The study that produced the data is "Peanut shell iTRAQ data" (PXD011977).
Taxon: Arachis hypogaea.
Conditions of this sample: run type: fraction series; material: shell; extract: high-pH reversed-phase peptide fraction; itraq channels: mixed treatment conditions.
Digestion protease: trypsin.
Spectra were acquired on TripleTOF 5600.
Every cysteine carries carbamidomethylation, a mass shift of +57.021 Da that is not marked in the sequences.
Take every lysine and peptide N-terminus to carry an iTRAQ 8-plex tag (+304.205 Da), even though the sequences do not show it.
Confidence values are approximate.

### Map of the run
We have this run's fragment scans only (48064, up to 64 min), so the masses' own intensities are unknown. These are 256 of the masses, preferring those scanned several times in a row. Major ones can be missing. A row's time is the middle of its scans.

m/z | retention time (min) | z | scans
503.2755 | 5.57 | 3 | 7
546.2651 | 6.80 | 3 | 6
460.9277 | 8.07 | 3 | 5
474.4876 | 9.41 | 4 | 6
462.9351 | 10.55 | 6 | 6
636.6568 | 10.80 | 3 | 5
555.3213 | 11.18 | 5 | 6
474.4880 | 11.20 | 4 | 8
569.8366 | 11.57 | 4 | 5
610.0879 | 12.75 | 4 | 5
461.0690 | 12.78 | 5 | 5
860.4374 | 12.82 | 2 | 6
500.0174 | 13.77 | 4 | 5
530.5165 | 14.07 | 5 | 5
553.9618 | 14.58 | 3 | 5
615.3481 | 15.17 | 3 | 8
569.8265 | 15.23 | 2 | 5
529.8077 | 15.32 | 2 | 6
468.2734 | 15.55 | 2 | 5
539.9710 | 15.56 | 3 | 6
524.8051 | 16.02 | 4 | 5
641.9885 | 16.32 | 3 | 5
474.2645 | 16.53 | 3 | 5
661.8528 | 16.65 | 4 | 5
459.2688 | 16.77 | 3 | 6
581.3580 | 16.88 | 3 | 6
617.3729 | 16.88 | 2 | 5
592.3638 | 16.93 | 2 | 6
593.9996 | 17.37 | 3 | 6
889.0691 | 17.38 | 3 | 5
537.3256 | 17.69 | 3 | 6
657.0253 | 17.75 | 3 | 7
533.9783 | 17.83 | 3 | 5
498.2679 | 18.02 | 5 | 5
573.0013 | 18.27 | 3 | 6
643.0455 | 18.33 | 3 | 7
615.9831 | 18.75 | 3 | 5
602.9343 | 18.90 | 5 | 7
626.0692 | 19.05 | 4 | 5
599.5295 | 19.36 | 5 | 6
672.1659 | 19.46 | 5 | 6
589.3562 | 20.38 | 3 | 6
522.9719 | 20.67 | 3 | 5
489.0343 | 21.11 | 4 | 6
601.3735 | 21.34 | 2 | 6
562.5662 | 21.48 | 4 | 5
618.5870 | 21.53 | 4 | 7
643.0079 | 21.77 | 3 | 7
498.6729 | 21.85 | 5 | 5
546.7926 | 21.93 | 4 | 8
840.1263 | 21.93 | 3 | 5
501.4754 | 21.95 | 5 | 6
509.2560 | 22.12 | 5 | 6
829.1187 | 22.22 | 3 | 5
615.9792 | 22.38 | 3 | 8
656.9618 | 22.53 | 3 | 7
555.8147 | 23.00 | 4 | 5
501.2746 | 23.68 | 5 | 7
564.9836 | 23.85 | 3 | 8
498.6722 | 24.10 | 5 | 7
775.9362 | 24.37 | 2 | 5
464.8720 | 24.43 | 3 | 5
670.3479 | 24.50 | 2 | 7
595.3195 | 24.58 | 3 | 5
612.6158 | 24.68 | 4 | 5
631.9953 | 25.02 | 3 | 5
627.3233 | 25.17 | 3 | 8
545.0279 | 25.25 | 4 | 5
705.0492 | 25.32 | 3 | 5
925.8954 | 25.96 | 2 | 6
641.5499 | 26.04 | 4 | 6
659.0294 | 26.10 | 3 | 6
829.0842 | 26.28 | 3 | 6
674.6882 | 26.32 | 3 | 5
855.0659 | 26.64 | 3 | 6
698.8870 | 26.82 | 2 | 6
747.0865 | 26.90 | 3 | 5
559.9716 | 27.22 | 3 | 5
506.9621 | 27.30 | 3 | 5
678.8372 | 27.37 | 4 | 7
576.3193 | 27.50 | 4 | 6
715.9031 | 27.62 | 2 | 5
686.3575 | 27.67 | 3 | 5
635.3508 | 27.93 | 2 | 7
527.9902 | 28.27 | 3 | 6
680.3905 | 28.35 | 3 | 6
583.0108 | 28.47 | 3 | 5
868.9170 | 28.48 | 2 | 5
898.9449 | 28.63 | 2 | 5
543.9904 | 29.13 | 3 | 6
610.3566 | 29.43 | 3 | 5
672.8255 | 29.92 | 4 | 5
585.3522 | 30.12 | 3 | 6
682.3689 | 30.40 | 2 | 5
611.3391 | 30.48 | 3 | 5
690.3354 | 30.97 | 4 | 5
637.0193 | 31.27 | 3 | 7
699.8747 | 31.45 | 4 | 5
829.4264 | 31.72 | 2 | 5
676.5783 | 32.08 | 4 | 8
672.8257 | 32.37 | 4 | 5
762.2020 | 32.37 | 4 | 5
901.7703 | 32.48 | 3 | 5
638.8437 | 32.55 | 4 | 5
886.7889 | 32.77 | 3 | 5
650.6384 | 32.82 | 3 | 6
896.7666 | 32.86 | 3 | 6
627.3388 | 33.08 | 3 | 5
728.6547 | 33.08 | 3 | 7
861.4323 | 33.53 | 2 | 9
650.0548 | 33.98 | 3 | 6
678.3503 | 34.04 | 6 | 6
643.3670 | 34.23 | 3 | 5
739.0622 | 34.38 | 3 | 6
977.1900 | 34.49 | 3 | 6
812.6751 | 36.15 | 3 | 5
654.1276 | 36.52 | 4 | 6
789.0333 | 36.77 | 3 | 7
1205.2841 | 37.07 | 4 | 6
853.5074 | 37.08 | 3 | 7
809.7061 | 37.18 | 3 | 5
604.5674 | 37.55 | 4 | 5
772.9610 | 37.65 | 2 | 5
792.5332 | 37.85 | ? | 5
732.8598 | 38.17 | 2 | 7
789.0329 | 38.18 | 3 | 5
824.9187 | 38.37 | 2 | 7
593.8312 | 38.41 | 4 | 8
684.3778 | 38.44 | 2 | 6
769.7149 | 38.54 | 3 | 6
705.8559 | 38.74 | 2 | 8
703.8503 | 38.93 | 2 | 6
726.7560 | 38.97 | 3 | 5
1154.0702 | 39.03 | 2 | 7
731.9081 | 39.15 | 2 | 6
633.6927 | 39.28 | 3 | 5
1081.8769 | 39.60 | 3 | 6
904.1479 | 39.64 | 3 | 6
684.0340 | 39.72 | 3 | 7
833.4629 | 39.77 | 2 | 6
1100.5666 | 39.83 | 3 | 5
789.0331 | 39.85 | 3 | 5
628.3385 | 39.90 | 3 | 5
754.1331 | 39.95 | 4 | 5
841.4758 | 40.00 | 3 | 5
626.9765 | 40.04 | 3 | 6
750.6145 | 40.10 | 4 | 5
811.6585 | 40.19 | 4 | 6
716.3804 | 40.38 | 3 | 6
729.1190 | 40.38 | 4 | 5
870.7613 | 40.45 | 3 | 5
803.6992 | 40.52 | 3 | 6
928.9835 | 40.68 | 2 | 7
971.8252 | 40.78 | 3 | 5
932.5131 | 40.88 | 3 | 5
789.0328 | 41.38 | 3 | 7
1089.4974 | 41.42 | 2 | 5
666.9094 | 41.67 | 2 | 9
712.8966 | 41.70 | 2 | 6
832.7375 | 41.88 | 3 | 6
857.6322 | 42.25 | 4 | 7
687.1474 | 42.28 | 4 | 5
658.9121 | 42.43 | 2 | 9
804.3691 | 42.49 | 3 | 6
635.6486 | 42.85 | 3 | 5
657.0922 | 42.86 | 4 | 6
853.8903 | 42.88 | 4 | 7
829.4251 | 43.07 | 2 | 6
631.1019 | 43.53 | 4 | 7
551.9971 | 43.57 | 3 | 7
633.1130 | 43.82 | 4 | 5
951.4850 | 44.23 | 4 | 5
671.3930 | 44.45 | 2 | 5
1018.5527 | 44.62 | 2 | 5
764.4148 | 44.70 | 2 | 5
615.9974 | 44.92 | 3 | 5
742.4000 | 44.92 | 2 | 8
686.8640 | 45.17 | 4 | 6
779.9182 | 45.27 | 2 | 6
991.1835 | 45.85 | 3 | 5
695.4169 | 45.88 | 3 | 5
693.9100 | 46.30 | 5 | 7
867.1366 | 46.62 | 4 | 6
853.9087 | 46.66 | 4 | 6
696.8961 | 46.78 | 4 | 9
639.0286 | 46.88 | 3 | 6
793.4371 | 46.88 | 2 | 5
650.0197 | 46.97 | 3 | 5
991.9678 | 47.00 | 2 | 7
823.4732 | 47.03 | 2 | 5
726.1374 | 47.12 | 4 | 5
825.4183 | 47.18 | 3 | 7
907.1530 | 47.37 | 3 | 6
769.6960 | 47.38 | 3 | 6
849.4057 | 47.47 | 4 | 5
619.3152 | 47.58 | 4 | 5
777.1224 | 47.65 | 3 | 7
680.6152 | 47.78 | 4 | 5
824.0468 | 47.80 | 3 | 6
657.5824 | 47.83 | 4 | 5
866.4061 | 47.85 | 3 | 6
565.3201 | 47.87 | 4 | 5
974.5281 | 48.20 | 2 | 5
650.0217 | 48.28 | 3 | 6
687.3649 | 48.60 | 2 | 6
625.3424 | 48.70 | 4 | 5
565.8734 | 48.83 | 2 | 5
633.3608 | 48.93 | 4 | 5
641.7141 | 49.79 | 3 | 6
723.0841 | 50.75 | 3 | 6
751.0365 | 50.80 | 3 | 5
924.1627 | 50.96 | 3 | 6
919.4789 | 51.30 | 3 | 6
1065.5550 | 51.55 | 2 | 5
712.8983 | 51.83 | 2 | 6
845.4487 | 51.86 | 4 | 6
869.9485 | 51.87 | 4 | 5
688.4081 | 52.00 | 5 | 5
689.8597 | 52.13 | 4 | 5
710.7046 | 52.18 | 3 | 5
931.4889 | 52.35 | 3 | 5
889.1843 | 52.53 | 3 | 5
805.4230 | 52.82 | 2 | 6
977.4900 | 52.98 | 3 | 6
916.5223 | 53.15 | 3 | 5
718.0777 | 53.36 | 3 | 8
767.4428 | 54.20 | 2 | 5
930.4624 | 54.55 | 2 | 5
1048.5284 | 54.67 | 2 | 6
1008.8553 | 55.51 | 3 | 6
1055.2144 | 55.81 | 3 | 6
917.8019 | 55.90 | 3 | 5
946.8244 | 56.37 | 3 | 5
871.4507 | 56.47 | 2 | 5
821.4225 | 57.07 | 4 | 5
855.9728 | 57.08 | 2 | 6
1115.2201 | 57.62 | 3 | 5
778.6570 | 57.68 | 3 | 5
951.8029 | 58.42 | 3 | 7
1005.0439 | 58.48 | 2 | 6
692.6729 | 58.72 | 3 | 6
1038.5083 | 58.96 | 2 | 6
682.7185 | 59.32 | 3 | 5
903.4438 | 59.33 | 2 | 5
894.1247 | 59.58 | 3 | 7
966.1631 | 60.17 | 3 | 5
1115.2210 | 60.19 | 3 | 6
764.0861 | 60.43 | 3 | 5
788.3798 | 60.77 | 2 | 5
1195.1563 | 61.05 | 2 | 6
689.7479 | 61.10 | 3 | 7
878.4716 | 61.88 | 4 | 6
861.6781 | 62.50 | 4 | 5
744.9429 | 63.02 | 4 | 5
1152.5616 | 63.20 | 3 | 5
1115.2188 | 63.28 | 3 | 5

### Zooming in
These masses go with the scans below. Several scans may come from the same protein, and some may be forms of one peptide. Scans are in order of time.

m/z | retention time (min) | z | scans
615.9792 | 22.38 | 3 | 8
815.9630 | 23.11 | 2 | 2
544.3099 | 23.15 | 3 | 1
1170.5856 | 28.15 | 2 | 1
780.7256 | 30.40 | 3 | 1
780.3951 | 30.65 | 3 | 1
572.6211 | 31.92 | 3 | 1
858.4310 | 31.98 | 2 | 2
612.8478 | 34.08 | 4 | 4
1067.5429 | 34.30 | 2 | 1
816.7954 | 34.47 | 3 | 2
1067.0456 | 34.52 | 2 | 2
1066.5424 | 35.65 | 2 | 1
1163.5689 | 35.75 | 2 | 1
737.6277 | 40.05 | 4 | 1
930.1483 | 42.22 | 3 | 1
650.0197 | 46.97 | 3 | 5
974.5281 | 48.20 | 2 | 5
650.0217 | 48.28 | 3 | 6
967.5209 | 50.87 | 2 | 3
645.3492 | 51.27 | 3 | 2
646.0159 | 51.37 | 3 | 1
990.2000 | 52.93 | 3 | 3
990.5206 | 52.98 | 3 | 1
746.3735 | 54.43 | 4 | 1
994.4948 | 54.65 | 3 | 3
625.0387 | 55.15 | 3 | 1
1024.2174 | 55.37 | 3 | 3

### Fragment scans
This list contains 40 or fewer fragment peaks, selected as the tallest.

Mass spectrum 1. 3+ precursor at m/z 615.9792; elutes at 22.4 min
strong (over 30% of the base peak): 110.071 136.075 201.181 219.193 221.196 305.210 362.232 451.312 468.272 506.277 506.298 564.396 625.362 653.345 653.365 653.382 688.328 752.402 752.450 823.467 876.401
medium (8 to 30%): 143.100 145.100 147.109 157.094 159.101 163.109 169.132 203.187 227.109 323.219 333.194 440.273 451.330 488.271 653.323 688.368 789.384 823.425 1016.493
Proposed peptides:
#1 GSGFVAFSTPEEASR - 0.99
Protein: Polyadenylate-binding protein (Ahy_B10g103251, A0A444X3D0)
Peak assignments: 688.328 = y6, 653.365 = b4, 625.362 = a4, 876.401 = y8, 362.232 = b1, 823.467 = b6, 506.298 = b3, 333.194 = y3, 789.384 = y7, 488.271 = b3-H2O

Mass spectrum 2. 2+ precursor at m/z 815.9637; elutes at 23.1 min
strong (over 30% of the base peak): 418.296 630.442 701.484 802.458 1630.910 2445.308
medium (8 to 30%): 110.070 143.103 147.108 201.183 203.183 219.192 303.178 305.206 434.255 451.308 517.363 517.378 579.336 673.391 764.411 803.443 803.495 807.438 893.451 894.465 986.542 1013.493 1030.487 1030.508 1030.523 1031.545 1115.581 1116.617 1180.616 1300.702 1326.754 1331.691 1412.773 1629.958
Proposed peptides:
#1 EIFNISGDK - 0.90
Protein: NAD-dependent epimerase/dehydratase domain-containing protein (Ahy_B02g057725, A0A445AD56)
Peak assignments: 807.438 = p-NH3++, 434.255 = b1, 1180.616 = b8

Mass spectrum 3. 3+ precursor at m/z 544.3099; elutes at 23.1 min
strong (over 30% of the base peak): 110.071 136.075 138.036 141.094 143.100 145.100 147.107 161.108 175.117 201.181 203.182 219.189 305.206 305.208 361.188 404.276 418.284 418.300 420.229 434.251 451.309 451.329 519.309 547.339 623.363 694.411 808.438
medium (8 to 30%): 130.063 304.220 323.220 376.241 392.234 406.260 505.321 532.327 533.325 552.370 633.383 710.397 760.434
Proposed peptides:
#1 EIFNISGDK - 0.99
Protein: NAD-dependent epimerase/dehydratase domain-containing protein (Ahy_B02g057725, A0A445AD56)
Peak assignments: 434.251 = b1, 547.339 = b2, 808.438 = b4, 623.363 = y3, 694.411 = b3, 710.397 = y4, 406.260 = a1

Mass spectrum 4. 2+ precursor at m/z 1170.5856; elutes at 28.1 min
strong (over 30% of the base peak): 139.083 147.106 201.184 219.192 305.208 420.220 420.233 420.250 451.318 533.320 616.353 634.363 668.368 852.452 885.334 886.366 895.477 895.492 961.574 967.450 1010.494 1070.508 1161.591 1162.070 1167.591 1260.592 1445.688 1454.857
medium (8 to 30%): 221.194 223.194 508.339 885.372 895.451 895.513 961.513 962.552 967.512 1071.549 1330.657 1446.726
Proposed peptides:
#1 DLTSMDLSYN[Deamidated]NLCGK - 0.85
#2 none of these - 0.15
Protein: Leucine-rich repeat-containing N-terminal plant-type domain-containing protein (Ahy_A03g010481, A0A445DME8)
Peak assignments: 634.363 = b3, 1161.591 = p-H2O++, 1167.591 = b8, 668.368 = y3, 533.320 = b2, 1162.070 = p-NH3++, 451.318 = y1, 895.492 = y5, 1445.688 = b10, 852.452 = b5, 420.233 = b1, 616.353 = b3-H2O, 508.339 = y2, 1330.657 = b9

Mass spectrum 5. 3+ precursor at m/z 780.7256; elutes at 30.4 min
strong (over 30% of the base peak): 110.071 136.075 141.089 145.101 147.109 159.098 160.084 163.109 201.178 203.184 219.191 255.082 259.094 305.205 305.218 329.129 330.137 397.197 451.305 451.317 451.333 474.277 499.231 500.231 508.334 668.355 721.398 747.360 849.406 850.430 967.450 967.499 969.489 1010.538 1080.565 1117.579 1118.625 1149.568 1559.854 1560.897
Proposed peptides:
#1 DLTSMDLSYN[Deamidated]NLCGK - 0.35
#2 DLTSMDLSYNN[Deamidated]LCGK - 0.25
#3 none of these - 0.40
The site of the modification is ambiguous.
Protein: Leucine-rich repeat-containing N-terminal plant-type domain-containing protein (Ahy_A03g010481, A0A445DME8), if the peptide is right
Peak assignments, taking the likeliest candidate: 508.334 = y2, 136.075 = Y immonium, 451.317 = y1, 721.398 = b4, 1149.568 = b8-H2O, 1080.565 = b7, 1010.538 = y6

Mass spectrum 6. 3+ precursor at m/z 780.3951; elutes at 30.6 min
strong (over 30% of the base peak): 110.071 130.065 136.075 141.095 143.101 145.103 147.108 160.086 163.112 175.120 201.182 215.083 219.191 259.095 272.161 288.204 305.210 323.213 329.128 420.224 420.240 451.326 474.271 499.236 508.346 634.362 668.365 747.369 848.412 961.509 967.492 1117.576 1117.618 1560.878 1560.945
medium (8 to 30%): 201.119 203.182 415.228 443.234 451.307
Against scan 4, the neutral mass is about 0.99 Da lighter. Recurring here: that scan's b1, b3, y1, y2 and y3.
Proposed peptides:
#1 DLTSMDLSYNNLCGK - 0.90
Protein: Leucine-rich repeat-containing N-terminal plant-type domain-containing protein (Ahy_A03g010481, A0A445DME8)
Peak assignments: 136.075 = Y immonium, 451.326 = y1, 305.210 = cleaved tag, 420.240 = b1, 668.365 = y3, 634.362 = b3, 508.346 = y2

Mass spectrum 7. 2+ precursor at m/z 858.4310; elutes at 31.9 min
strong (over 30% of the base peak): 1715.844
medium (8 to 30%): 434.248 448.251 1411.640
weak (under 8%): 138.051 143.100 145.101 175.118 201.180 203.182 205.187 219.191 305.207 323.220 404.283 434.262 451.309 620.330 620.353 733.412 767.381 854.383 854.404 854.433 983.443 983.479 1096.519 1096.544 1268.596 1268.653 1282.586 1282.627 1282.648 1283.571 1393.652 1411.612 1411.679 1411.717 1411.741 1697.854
Proposed peptides:
#1 EWLESGFDSVSR - 0.99
Protein: Uncharacterized protein (Ahy_A06g030366, A0A445CW74)
Peak assignments: 1715.844 = p, 448.251 = y4, 1282.586 = y11, 175.118 = y1, 620.330 = b2, 1268.596 = b8, 434.262 = b1, 983.443 = y9, 854.404 = y8, 733.412 = b3, 1096.519 = y10, 767.381 = y7

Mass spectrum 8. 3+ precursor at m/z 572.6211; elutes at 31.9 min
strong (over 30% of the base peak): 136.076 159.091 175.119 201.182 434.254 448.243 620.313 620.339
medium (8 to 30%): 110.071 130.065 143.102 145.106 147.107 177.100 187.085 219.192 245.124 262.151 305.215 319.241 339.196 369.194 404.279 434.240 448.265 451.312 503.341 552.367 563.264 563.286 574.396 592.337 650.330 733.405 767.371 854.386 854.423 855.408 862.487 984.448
The same neutral mass as scan 7, at another charge and at about the same time. The peaks in common include that scan's b1, b2, b3, y1, y4, y7 and y8.
Proposed peptides:
#1 EWLESGFDSVSR - 0.99
Protein: Uncharacterized protein (Ahy_A06g030366, A0A445CW74)
Peak assignments: 434.254 = b1, 159.091 = W immonium, 620.339 = b2, 175.119 = y1, 448.243 = y4, 767.371 = y7, 563.286 = y5, 854.386 = y8, 305.215 = cleaved tag, 733.405 = b3, 592.337 = a2, 245.124 = y2-NH3, 262.151 = y2

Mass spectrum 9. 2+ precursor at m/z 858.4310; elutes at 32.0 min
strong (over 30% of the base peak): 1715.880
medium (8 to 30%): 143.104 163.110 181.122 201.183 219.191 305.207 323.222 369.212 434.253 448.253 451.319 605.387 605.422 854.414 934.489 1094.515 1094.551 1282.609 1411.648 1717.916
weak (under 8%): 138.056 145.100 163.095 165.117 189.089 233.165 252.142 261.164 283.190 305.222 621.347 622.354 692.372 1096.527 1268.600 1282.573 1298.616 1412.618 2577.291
Same precursor as scan 7 and at about the same time. Shared peaks include that scan's b1, b8, y4, y8, y10 and y11.
Proposed peptides:
#1 EWLESGFDSVSR - 0.90
Protein: Uncharacterized protein (Ahy_A06g030366, A0A445CW74)
Peak assignments: 434.253 = b1, 448.253 = y4, 1282.609 = y11, 854.414 = y8, 1096.527 = y10, 1268.600 = b8

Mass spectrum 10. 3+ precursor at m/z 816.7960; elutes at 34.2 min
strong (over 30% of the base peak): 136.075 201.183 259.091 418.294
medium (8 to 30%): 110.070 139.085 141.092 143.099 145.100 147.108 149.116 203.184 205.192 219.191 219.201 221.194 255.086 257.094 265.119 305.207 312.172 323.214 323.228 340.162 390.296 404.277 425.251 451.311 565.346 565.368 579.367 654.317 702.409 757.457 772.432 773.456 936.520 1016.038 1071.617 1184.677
Proposed peptides:
#1 IPGGGALSNIVASAYAHNK - 0.99
Protein: Leucine-rich repeat-containing N-terminal plant-type domain-containing protein (Ahy_A03g010481, A0A445DME8)
Peak assignments: 418.294 = b1, 136.075 = Y immonium, 451.311 = y1, 702.409 = y3, 340.162 = internal PGGGA, 110.070 = H immonium, 1071.617 = b9, 390.296 = a1, 1184.677 = b10, 757.457 = b6, 565.368 = y2, 936.520 = y5, 773.456 = y4, 1016.038 = y18++

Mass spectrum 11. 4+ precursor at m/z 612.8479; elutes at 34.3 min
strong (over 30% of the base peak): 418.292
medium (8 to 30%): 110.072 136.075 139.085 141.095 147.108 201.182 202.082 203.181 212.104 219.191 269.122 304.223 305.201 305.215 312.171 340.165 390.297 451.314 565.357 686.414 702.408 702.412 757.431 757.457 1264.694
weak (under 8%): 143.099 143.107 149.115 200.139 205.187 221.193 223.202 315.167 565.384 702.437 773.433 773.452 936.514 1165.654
Same neutral mass as scan 10, at another charge and at about the same time. Shared peaks include scan 10's b1, b6, y1, y2, y3, y4 and y5.
Proposed peptides:
#1 IPGGGALSNIVASAYAHNK - 0.99
Protein: Leucine-rich repeat-containing N-terminal plant-type domain-containing protein (Ahy_A03g010481, A0A445DME8)
Peak assignments: 418.292 = b1, 451.314 = y1, 136.075 = Y immonium, 757.457 = b6, 110.072 = H immonium, 202.082 = internal SN, 565.357 = y2, 686.414 = b5, 1264.694 = y9, 269.122 = internal PGGG, 390.297 = a1, 702.412 = y3, 773.452 = y4, 936.514 = y5

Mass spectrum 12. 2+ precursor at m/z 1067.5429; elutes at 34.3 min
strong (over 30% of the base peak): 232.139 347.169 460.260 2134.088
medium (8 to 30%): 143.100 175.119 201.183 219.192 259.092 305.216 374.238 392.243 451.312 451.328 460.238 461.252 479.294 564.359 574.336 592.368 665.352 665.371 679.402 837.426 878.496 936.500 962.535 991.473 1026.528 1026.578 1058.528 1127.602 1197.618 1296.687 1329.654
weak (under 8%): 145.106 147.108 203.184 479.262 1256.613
Proposed peptides:
#1 SSLSAQGFDVVYDIN[Deamidated]GR at M+1 - 0.90
Protein: NAD-dependent epimerase/dehydratase domain-containing protein (Ahy_B02g057725, A0A445AD56)
Peak assignments: 232.139 = y2, 347.169 = y3, 460.260 = y4, 392.243 = b1, 936.500 = y8, 592.368 = b3, 460.238 = y8-NH3++, 679.402 = b4, 1197.618 = b9, 1296.687 = b10, 564.359 = a3, 1058.528 = p-NH3++, 837.426 = y7, 175.119 = y1, 878.496 = b6, 305.216 = cleaved tag

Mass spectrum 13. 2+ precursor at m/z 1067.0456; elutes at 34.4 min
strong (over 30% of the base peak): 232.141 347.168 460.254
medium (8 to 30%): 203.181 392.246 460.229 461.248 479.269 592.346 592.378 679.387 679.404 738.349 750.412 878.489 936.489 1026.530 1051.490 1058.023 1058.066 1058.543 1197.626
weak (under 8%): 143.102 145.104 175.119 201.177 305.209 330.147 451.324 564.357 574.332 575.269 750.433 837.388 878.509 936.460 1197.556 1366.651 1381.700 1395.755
Proposed peptides:
#1 SSLSAQGFDVVYDIN[Deamidated]GR - 0.99
Protein: NAD-dependent epimerase/dehydratase domain-containing protein (Ahy_B02g057725, A0A445AD56)
Peak assignments: 232.141 = y2, 460.254 = y4, 347.168 = y3, 936.489 = y8, 392.246 = b1, 1197.626 = b9, 1058.023 = p-H2O++, 738.349 = y6, 679.387 = b4, 460.229 = y8-NH3++, 878.489 = b6, 1058.543 = p-NH3++, 479.269 = b2, 1051.490 = y9, 1395.755 = b11, 750.433 = b5, 175.119 = y1, 330.147 = y3-NH3, 1366.651 = y12-NH3, 564.357 = a3, 575.269 = y5

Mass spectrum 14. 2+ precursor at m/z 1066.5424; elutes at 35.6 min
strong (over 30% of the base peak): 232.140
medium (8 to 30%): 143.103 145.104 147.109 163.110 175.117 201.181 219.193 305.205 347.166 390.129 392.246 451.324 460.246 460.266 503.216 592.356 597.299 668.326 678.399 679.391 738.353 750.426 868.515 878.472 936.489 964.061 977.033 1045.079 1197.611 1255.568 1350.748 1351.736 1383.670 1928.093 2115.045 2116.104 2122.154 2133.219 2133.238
Against scan 13, this peptide measures about 1.01 Da lighter. Shared peaks include scan 13's b1, b4, b5, b6, b9, y1 and y2.
Proposed peptides:
#1 SSLSAQGFDVVYDINGR - 0.99
Protein: NAD-dependent epimerase/dehydratase domain-containing protein (Ahy_B02g057725, A0A445AD56)
Peak assignments: 232.140 = y2, 392.246 = b1, 592.356 = b3, 750.426 = b5, 679.391 = b4, 1197.611 = b9, 175.117 = y1, 878.472 = b6

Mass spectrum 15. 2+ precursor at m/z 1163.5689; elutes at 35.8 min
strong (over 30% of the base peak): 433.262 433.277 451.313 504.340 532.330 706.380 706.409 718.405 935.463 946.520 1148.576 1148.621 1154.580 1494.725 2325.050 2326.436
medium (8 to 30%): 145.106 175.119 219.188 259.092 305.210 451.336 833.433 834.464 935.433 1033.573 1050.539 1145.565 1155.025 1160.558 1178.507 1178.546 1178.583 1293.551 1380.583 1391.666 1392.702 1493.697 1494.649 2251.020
Proposed peptides:
#1 QVWDLSDQDNDSMLSLR - 0.99
Protein: Uncharacterized protein (Ahy_A06g030366, A0A445CW74)
Peak assignments: 532.330 = b2, 433.277 = b1, 935.463 = y8, 946.520 = b5, 706.380 = y6, 1154.580 = p-H2O++, 718.405 = b3, 504.340 = a2, 1148.576 = b7, 833.433 = b4, 1493.697 = y13, 1155.025 = p-NH3++, 1380.583 = y12, 1033.573 = b6, 1178.546 = y10, 1293.551 = y11, 175.119 = y1, 1160.558 = y10-H2O, 1391.666 = b9, 305.210 = cleaved tag

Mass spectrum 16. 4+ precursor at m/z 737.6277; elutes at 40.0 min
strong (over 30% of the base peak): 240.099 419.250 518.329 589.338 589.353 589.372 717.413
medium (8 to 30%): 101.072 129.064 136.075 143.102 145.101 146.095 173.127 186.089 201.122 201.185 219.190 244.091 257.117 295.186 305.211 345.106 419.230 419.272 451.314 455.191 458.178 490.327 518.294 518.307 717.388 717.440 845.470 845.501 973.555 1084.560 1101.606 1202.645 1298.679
Proposed peptides:
#1 NVAQQQQTGGAADQLASLSLNDNLVS at M+1 - 0.30
#2 NVAQQQQTGGAADQLASLSLN[Deamidated]DNLVS - 0.25
#3 NVAQQQQTGGAADQLASLSLNDN[Deamidated]LVS - 0.25
#4 NVAQQQQTGGAADQ[Deamidated]LASLSLNDNLVS - 0.05
The 1 Da shift has two readings: isotope or deamidation.
Protein: Polyadenylate-binding protein (Ahy_B10g103251, A0A444X3D0)
Peak assignments, taking the likeliest candidate: 518.329 = b2, 419.250 = b1, 589.353 = b3, 717.413 = b4, 973.555 = b6, 845.470 = b5, 490.327 = a2, 244.091 = internal DQ, 1101.606 = b7, 173.127 = internal SL-CO, 1298.679 = b10-H2O, 129.064 = internal GA, 101.072 = Q immonium, 1202.645 = b8, 305.211 = cleaved tag, 201.122 = internal SL, 1084.560 = b7-NH3

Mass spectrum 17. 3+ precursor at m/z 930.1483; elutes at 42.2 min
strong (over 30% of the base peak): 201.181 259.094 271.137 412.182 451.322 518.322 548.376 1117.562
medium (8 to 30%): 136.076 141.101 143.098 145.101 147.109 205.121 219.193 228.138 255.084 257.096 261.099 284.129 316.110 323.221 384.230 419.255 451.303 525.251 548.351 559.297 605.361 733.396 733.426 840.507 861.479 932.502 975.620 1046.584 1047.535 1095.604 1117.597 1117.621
Proposed peptides:
#1 NVSQQANAPADQLASLSLNENLVS at M+1 - 0.55
#2 NVSQQANAPADQLASLSLN[Deamidated]ENLVS - 0.15
#3 NVSQQANAPADQLASLSLNEN[Deamidated]LVS - 0.15
#4 none of these - 0.15
The 1 Da shift has two readings: isotope or deamidation.
Protein: a variant or close relative of Polyadenylate-binding protein (Ahy_B10g103251, A0A444X3D0)
Peak assignments, taking the likeliest candidate: 518.322 = b2, 1117.597 = b8, 419.255 = b1, 932.502 = b6, 733.426 = b4, 861.479 = b5, 205.121 = y2, 605.361 = b3

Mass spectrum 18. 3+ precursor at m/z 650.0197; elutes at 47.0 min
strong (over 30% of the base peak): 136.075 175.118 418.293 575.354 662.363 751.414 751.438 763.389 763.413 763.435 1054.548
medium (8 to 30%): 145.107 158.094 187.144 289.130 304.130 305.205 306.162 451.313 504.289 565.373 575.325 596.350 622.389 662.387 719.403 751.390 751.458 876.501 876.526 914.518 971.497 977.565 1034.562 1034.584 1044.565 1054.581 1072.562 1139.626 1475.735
Proposed peptides:
#1 IFGEYGTITSAVVMR - 0.99
Protein: a variant or close relative of Polyadenylate-binding protein (Ahy_B10g103251, A0A444X3D0)
Peak assignments: 763.413 = y7, 418.293 = b1, 662.363 = y6, 751.438 = b4, 136.075 = Y immonium, 1054.548 = b7-H2O, 175.118 = y1, 565.373 = b2, 622.389 = b3, 504.289 = y4, 575.325 = y5, 971.497 = b6, 1034.562 = y10, 306.162 = y2, 289.130 = y2-NH3, 876.501 = y8, 1072.562 = b7, 1044.565 = a7, 158.094 = y1-NH3

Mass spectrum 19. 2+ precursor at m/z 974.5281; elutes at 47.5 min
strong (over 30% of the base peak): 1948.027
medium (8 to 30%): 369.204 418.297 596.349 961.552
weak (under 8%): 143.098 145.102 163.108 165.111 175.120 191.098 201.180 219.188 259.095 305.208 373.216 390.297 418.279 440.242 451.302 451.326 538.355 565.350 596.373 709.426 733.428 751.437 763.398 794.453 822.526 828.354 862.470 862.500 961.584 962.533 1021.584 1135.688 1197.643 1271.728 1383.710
The same neutral mass as scan 18, at another charge. Shared peaks include scan 18's b1, b4 and y1.
Proposed peptides:
#1 IFGEYGTITSAVVMR - 0.90
Protein: a variant or close relative of Polyadenylate-binding protein (Ahy_B10g103251, A0A444X3D0)
Peak assignments: 418.297 = b1, 1197.643 = y11, 733.428 = b4-H2O, 751.437 = b4, 1383.710 = y13, 175.120 = y1, 390.297 = a1

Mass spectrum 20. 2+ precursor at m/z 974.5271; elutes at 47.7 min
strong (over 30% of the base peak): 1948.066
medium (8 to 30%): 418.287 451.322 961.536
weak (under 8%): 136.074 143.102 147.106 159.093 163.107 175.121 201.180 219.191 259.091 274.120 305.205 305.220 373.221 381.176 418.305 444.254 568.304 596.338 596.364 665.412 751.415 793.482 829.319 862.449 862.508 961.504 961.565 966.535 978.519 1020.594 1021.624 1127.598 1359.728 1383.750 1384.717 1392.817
Proposed peptides:
#1 IFGEYGTITSAVVMR - 0.60
#2 none of these - 0.40
Protein: a variant or close relative of Polyadenylate-binding protein (Ahy_B10g103251, A0A444X3D0), if the peptide is right
Peak assignments: 175.121 = y1, 418.305 = b1, 751.415 = b4, 136.074 = Y immonium

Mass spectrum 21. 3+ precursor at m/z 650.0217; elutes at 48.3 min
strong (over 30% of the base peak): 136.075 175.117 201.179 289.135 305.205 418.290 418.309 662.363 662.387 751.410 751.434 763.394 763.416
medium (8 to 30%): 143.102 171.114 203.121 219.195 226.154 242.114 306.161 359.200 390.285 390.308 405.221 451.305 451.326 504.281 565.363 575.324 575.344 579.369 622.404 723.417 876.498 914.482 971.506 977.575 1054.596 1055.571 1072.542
Same neutral mass as scan 19, in a different charge state. Recurring here: that scan's b1, b4 and y1.
Proposed peptides:
#1 IFGEYGTITSAVVMR - 0.99
Protein: a variant or close relative of Polyadenylate-binding protein (Ahy_B10g103251, A0A444X3D0)
Peak assignments: 136.075 = Y immonium, 763.416 = y7, 751.434 = b4, 418.290 = b1, 662.363 = y6, 175.117 = y1, 289.135 = y2-NH3, 876.498 = y8, 565.363 = b2, 971.506 = b6, 575.324 = y5, 914.482 = b5, 390.308 = a1, 1072.542 = b7, 405.221 = y3, 171.114 = internal AV, 203.121 = y3++, 306.161 = y2

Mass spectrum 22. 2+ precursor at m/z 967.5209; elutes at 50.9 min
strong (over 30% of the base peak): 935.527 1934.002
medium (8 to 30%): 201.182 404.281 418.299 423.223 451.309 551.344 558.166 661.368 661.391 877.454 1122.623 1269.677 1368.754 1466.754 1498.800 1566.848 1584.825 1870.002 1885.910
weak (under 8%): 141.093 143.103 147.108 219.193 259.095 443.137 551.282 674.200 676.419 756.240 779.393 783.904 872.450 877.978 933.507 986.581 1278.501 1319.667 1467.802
Proposed peptides:
#1 VFGEFGTITSAVVM[Oxidation]R - 0.60
#2 none of these - 0.40
Protein: Polyadenylate-binding protein (Ahy_B10g103251, A0A444X3D0), if the peptide is right
Peak assignments: 935.527 = p-CH4SO++, 404.281 = b1, 551.344 = b2, 779.393 = y7

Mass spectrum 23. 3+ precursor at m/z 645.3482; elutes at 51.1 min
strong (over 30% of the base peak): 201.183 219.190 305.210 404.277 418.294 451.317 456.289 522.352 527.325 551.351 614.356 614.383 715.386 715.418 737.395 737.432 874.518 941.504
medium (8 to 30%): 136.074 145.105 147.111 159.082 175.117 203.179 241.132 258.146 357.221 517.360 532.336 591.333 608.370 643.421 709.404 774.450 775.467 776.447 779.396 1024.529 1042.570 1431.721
Proposed peptides:
#1 VFGEFGTITSAVVM[Oxidation]R - 0.99
Protein: Polyadenylate-binding protein (Ahy_B10g103251, A0A444X3D0)
Peak assignments: 404.277 = b1, 305.210 = cleaved tag, 551.351 = b2, 941.504 = b6, 456.289 = y4-CH4SO, 608.370 = b3, 175.117 = y1, 1024.529 = b7-H2O, 779.396 = y7, 258.146 = internal SAV, 1042.570 = b7, 591.333 = y5, 357.221 = y3-CH4SO

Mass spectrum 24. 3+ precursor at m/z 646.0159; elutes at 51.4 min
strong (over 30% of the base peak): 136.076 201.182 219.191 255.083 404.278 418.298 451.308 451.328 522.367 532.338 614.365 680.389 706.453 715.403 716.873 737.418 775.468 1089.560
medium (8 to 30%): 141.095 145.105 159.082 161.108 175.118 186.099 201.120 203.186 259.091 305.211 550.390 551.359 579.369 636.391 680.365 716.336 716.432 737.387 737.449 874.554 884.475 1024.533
Proposed peptides:
#1 VFGEFGTITSAVVM[Oxidation]R at M+2 - 0.75
#2 none of these - 0.25
Protein: Polyadenylate-binding protein (Ahy_B10g103251, A0A444X3D0), if the peptide is right
Peak assignments: 715.403 = y7-CH4SO, 404.278 = b1, 737.418 = b4, 305.211 = cleaved tag, 1024.533 = b7-H2O, 175.118 = y1, 884.475 = b5

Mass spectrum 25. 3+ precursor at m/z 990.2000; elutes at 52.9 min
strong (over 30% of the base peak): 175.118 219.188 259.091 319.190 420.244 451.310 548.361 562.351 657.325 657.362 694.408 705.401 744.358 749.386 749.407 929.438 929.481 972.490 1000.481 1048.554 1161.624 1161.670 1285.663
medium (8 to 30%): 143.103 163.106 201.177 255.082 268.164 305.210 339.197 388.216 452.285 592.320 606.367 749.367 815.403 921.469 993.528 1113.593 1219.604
Proposed peptides:
#1 DATISQQIPIGALATALANASPEQQR - 0.90
Protein: Polyadenylate-binding protein (Ahy_B10g103251, A0A444X3D0)
Peak assignments: 929.438 = y8, 1161.624 = b8, 1048.554 = b7, 657.325 = y5, 744.358 = y6, 1000.481 = y9, 420.244 = b1, 1285.663 = y12, 705.401 = b4, 175.118 = y1, 452.285 = internal QIPI, 592.320 = b3, 268.164 = internal PIG, 815.403 = y7, 305.210 = cleaved tag

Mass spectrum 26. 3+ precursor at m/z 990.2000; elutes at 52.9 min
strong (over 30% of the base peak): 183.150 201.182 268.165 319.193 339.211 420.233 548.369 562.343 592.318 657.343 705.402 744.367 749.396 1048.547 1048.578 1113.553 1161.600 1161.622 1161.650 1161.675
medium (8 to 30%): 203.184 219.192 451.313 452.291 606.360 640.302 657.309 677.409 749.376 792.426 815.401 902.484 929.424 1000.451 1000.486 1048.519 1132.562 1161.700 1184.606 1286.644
Same precursor as scan 25 and at about the same time. Shared peaks include that scan's b1, b3, b4, b7, b8, y6, y7 and y9.
Proposed peptides:
#1 DATISQQIPIGALATALANASPEQQR - 0.90
Protein: Polyadenylate-binding protein (Ahy_B10g103251, A0A444X3D0)
Peak assignments: 420.233 = b1, 705.402 = b4, 1048.547 = b7, 1161.650 = b8, 657.343 = y5, 592.318 = b3, 744.367 = y6, 268.165 = internal PIG, 1113.553 = y10, 1000.486 = y9, 640.302 = y5-NH3, 1184.606 = y11, 792.426 = b5, 815.401 = y7, 677.409 = a4, 902.484 = b6-H2O

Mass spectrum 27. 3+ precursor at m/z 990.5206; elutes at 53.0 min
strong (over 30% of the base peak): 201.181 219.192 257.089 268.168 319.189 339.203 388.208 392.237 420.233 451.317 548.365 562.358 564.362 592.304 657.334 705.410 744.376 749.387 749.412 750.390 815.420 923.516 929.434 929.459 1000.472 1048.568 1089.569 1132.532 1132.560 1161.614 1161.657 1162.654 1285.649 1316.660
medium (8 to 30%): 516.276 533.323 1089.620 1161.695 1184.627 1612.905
Proposed peptides:
#1 DATISQQIPIGALATALANASPEQQR at M+1 - 0.55
#2 none of these - 0.45
Protein: Polyadenylate-binding protein (Ahy_B10g103251, A0A444X3D0), if the peptide is right
Peak assignments: 1162.654 = b8 isotope, 420.233 = b1, 1048.568 = b7, 657.334 = y5, 705.410 = b4, 1161.657 = b8, 929.434 = y8, 744.376 = y6, 339.203 = internal QIP, 1285.649 = y12, 1000.472 = y9, 268.168 = internal PIG, 1612.905 = b13

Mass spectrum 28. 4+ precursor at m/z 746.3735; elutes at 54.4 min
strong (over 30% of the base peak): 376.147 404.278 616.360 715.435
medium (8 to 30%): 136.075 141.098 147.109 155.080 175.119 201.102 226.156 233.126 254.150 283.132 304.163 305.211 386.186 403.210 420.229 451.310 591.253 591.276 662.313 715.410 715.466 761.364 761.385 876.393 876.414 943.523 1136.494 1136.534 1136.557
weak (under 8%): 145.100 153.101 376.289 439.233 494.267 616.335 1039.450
Proposed peptides:
#1 VPDVPMPGVAGGMFSVPYDVAGMPMR at M+1 - 0.90
Protein: Polyadenylate-binding protein (Ahy_B10g103251, A0A444X3D0)
Peak assignments: 404.278 = b1, 616.360 = b3, 715.435 = b4, 1136.534 = y10, 386.186 = y3-NH3, 662.313 = y6, 136.075 = Y immonium, 591.276 = y5, 155.080 = internal PG, 254.150 = internal PGV, 175.119 = y1, 876.414 = y8, 943.523 = b6, 403.210 = y3, 305.211 = cleaved tag, 761.385 = y7, 376.289 = a1, 1039.450 = y9, 439.233 = internal PGVAGG

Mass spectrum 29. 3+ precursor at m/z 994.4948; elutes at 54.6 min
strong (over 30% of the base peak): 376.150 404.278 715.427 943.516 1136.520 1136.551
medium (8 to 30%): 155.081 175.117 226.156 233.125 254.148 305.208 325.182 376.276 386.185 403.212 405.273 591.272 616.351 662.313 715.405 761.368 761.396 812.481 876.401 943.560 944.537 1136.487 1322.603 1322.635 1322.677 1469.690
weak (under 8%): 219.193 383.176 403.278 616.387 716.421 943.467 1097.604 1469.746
Proposed peptides:
#1 VPDVPMPGVAGGMFSVPYDVAGMPMR - 0.99
Protein: Polyadenylate-binding protein (Ahy_B10g103251, A0A444X3D0)
Peak assignments: 404.278 = b1, 1136.520 = y10, 943.516 = b6, 715.427 = b4, 376.150 = internal PYD, 616.351 = b3, 761.368 = y7, 386.185 = y3-NH3, 254.148 = internal PGV, 155.081 = internal PG, 591.272 = y5, 1469.690 = y13, 403.212 = y3, 175.117 = y1, 662.313 = y6, 876.401 = y8, 812.481 = b5, 1322.635 = y12, 383.176 = internal PMPG, 1097.604 = b8

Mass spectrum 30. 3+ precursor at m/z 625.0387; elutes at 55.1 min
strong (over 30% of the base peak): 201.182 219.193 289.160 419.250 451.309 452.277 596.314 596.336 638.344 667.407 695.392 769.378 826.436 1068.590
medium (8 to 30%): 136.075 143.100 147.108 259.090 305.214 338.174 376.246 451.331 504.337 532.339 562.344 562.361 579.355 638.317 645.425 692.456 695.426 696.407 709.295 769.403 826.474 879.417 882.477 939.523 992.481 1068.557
Proposed peptides:
#1 FSGVMLELLQK - 0.99
Protein: Ribosomal RNA small subunit methyltransferase (Ahy_A02g007799, A0A445EDG1)
Peak assignments: 826.436 = b5, 695.392 = b4, 451.309 = y1, 596.336 = b3, 452.277 = b1, 667.407 = a4, 1068.557 = b7, 562.344 = y2-NH3, 692.456 = y3, 939.523 = b6

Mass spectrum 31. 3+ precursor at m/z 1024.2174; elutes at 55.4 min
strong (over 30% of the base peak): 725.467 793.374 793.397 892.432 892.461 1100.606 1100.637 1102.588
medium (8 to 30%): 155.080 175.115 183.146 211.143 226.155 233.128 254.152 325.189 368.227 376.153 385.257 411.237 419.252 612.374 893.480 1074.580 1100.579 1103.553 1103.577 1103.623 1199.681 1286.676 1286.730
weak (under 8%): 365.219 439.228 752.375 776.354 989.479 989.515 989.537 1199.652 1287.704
Proposed peptides:
#1 NMQDVPLPGVAGGMLSVPYDIGGLPIR - 0.99
Protein: a variant or close relative of Polyadenylate-binding protein (Ahy_B10g103251, A0A444X3D0)
Peak assignments: 1100.606 = y10, 1102.588 = b7, 793.374 = b4, 892.461 = b5, 725.467 = y7, 1286.730 = y12, 419.252 = b1, 376.153 = internal PYD, 254.152 = internal PGV, 155.080 = internal PG, 385.257 = y3, 325.189 = internal PGVA, 612.374 = y6, 368.227 = y3-NH3, 1199.681 = y11, 175.115 = y1, 211.143 = internal PL, 989.515 = b6, 365.219 = internal PLPG, 439.228 = internal PGVAGG, 1199.652 = b8, 776.354 = b4-NH3

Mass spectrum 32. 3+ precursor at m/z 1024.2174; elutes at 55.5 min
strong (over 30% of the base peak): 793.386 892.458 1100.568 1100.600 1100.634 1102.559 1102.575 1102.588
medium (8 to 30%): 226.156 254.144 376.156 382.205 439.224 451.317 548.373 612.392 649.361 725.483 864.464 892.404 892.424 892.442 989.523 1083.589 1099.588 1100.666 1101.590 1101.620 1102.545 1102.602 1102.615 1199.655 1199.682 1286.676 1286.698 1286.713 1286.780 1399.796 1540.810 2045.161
Same precursor as scan 31 and at about the same time. Shared peaks include that scan's b4, b5, b7, b8, y10, y11 and y12.
Proposed peptides:
#1 NMQDVPLPGVAGGMLSVPYDIGGLPIR - 0.90
Protein: a variant or close relative of Polyadenylate-binding protein (Ahy_B10g103251, A0A444X3D0)
Peak assignments: 1100.600 = y10, 892.458 = b5, 1102.588 = b7, 793.386 = b4, 1199.682 = y11, 1540.810 = b13, 1199.655 = b8, 1399.796 = y13, 612.392 = y6, 1286.713 = y12, 1083.589 = y10-NH3

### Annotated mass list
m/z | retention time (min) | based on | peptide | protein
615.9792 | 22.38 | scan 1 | GSGFVAFSTPEEASR | Polyadenylate-binding protein (A0A444X3D0)
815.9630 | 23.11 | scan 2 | EIFNISGDK | NAD-dependent epimerase/dehydratase domain-containing protein (A0A445AD56)
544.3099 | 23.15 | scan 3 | EIFNISGDK | NAD-dependent epimerase/dehydratase domain-containing protein (A0A445AD56)
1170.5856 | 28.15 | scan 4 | DLTSMDLSYN[Deamidated]NLCGK | Leucine-rich repeat-containing N-terminal plant-type domain-containing protein (A0A445DME8)
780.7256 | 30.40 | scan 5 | DLTSMDLSYN[Deamidated]NLCGK (only a guess) | Leucine-rich repeat-containing N-terminal plant-type domain-containing protein (A0A445DME8), if the peptide is right
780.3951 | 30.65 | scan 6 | DLTSMDLSYNNLCGK | Leucine-rich repeat-containing N-terminal plant-type domain-containing protein (A0A445DME8)
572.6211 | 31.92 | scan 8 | EWLESGFDSVSR | Uncharacterized protein (A0A445CW74)
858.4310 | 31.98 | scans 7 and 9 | EWLESGFDSVSR | Uncharacterized protein (A0A445CW74)
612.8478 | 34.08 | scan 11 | IPGGGALSNIVASAYAHNK | Leucine-rich repeat-containing N-terminal plant-type domain-containing protein (A0A445DME8)
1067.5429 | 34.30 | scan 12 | SSLSAQGFDVVYDIN[Deamidated]GR at M+1 | NAD-dependent epimerase/dehydratase domain-containing protein (A0A445AD56)
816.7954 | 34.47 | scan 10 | IPGGGALSNIVASAYAHNK | Leucine-rich repeat-containing N-terminal plant-type domain-containing protein (A0A445DME8)
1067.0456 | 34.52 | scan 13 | SSLSAQGFDVVYDIN[Deamidated]GR | NAD-dependent epimerase/dehydratase domain-containing protein (A0A445AD56)
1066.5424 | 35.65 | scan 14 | SSLSAQGFDVVYDINGR | NAD-dependent epimerase/dehydratase domain-containing protein (A0A445AD56)
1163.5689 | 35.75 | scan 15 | QVWDLSDQDNDSMLSLR | Uncharacterized protein (A0A445CW74)
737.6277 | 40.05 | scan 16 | NVAQQQQTGGAADQLASLSLNDNLVS at M+1 (uncertain) | Polyadenylate-binding protein (A0A444X3D0)
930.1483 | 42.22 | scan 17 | NVSQQANAPADQLASLSLNENLVS at M+1 (uncertain) | a variant or close relative of Polyadenylate-binding protein (A0A444X3D0)
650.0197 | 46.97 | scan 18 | IFGEYGTITSAVVMR | a variant or close relative of Polyadenylate-binding protein (A0A444X3D0)
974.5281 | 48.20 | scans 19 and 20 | IFGEYGTITSAVVMR | a variant or close relative of Polyadenylate-binding protein (A0A444X3D0)
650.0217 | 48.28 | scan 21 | IFGEYGTITSAVVMR | a variant or close relative of Polyadenylate-binding protein (A0A444X3D0)
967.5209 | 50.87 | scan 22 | VFGEFGTITSAVVM[Oxidation]R (uncertain) | Polyadenylate-binding protein (A0A444X3D0), if the peptide is right
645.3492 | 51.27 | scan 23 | VFGEFGTITSAVVM[Oxidation]R | Polyadenylate-binding protein (A0A444X3D0)
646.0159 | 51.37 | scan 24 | VFGEFGTITSAVVM[Oxidation]R at M+2 (uncertain) | Polyadenylate-binding protein (A0A444X3D0), if the peptide is right
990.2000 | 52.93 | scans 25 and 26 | DATISQQIPIGALATALANASPEQQR | Polyadenylate-binding protein (A0A444X3D0)
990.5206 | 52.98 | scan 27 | DATISQQIPIGALATALANASPEQQR at M+1 (uncertain) | Polyadenylate-binding protein (A0A444X3D0), if the peptide is right
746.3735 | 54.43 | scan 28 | VPDVPMPGVAGGMFSVPYDVAGMPMR at M+1 | Polyadenylate-binding protein (A0A444X3D0)
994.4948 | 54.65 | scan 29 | VPDVPMPGVAGGMFSVPYDVAGMPMR | Polyadenylate-binding protein (A0A444X3D0)
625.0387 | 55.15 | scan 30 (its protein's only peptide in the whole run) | FSGVMLELLQK | Ribosomal RNA small subunit methyltransferase (A0A445EDG1) (rests on one peptide)
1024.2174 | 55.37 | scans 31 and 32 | NMQDVPLPGVAGGMLSVPYDIGGLPIR | a variant or close relative of Polyadenylate-binding protein (A0A444X3D0)

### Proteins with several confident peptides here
- Scans 1, 16, 17, 18, 19, 21, 23, 25, 26, 28, 29, 31 and 32: 8 peptides of Polyadenylate-binding protein (Ahy_B10g103251, A0A444X3D0) or of its close relatives. Scans 20, 22, 24 and 27 may belong here too.
- Scans 2, 3, 12, 13 and 14: 2 peptides of NAD-dependent epimerase/dehydratase domain-containing protein (Ahy_B02g057725, A0A445AD56). These scans cover residues 130-146 and 275-283 of its 384 residues.
- Scans 4, 6, 10 and 11: 2 peptides of Leucine-rich repeat-containing N-terminal plant-type domain-containing protein (Ahy_A03g010481, A0A445DME8). These scans cover residues 324-357 of its 373 residues. Scan 5 may belong here too.
- Scans 7, 8, 9 and 15: 2 peptides of Uncharacterized protein (Ahy_A06g030366, A0A445CW74). These scans cover residues 401-417 and 936-947 of its 1011 residues.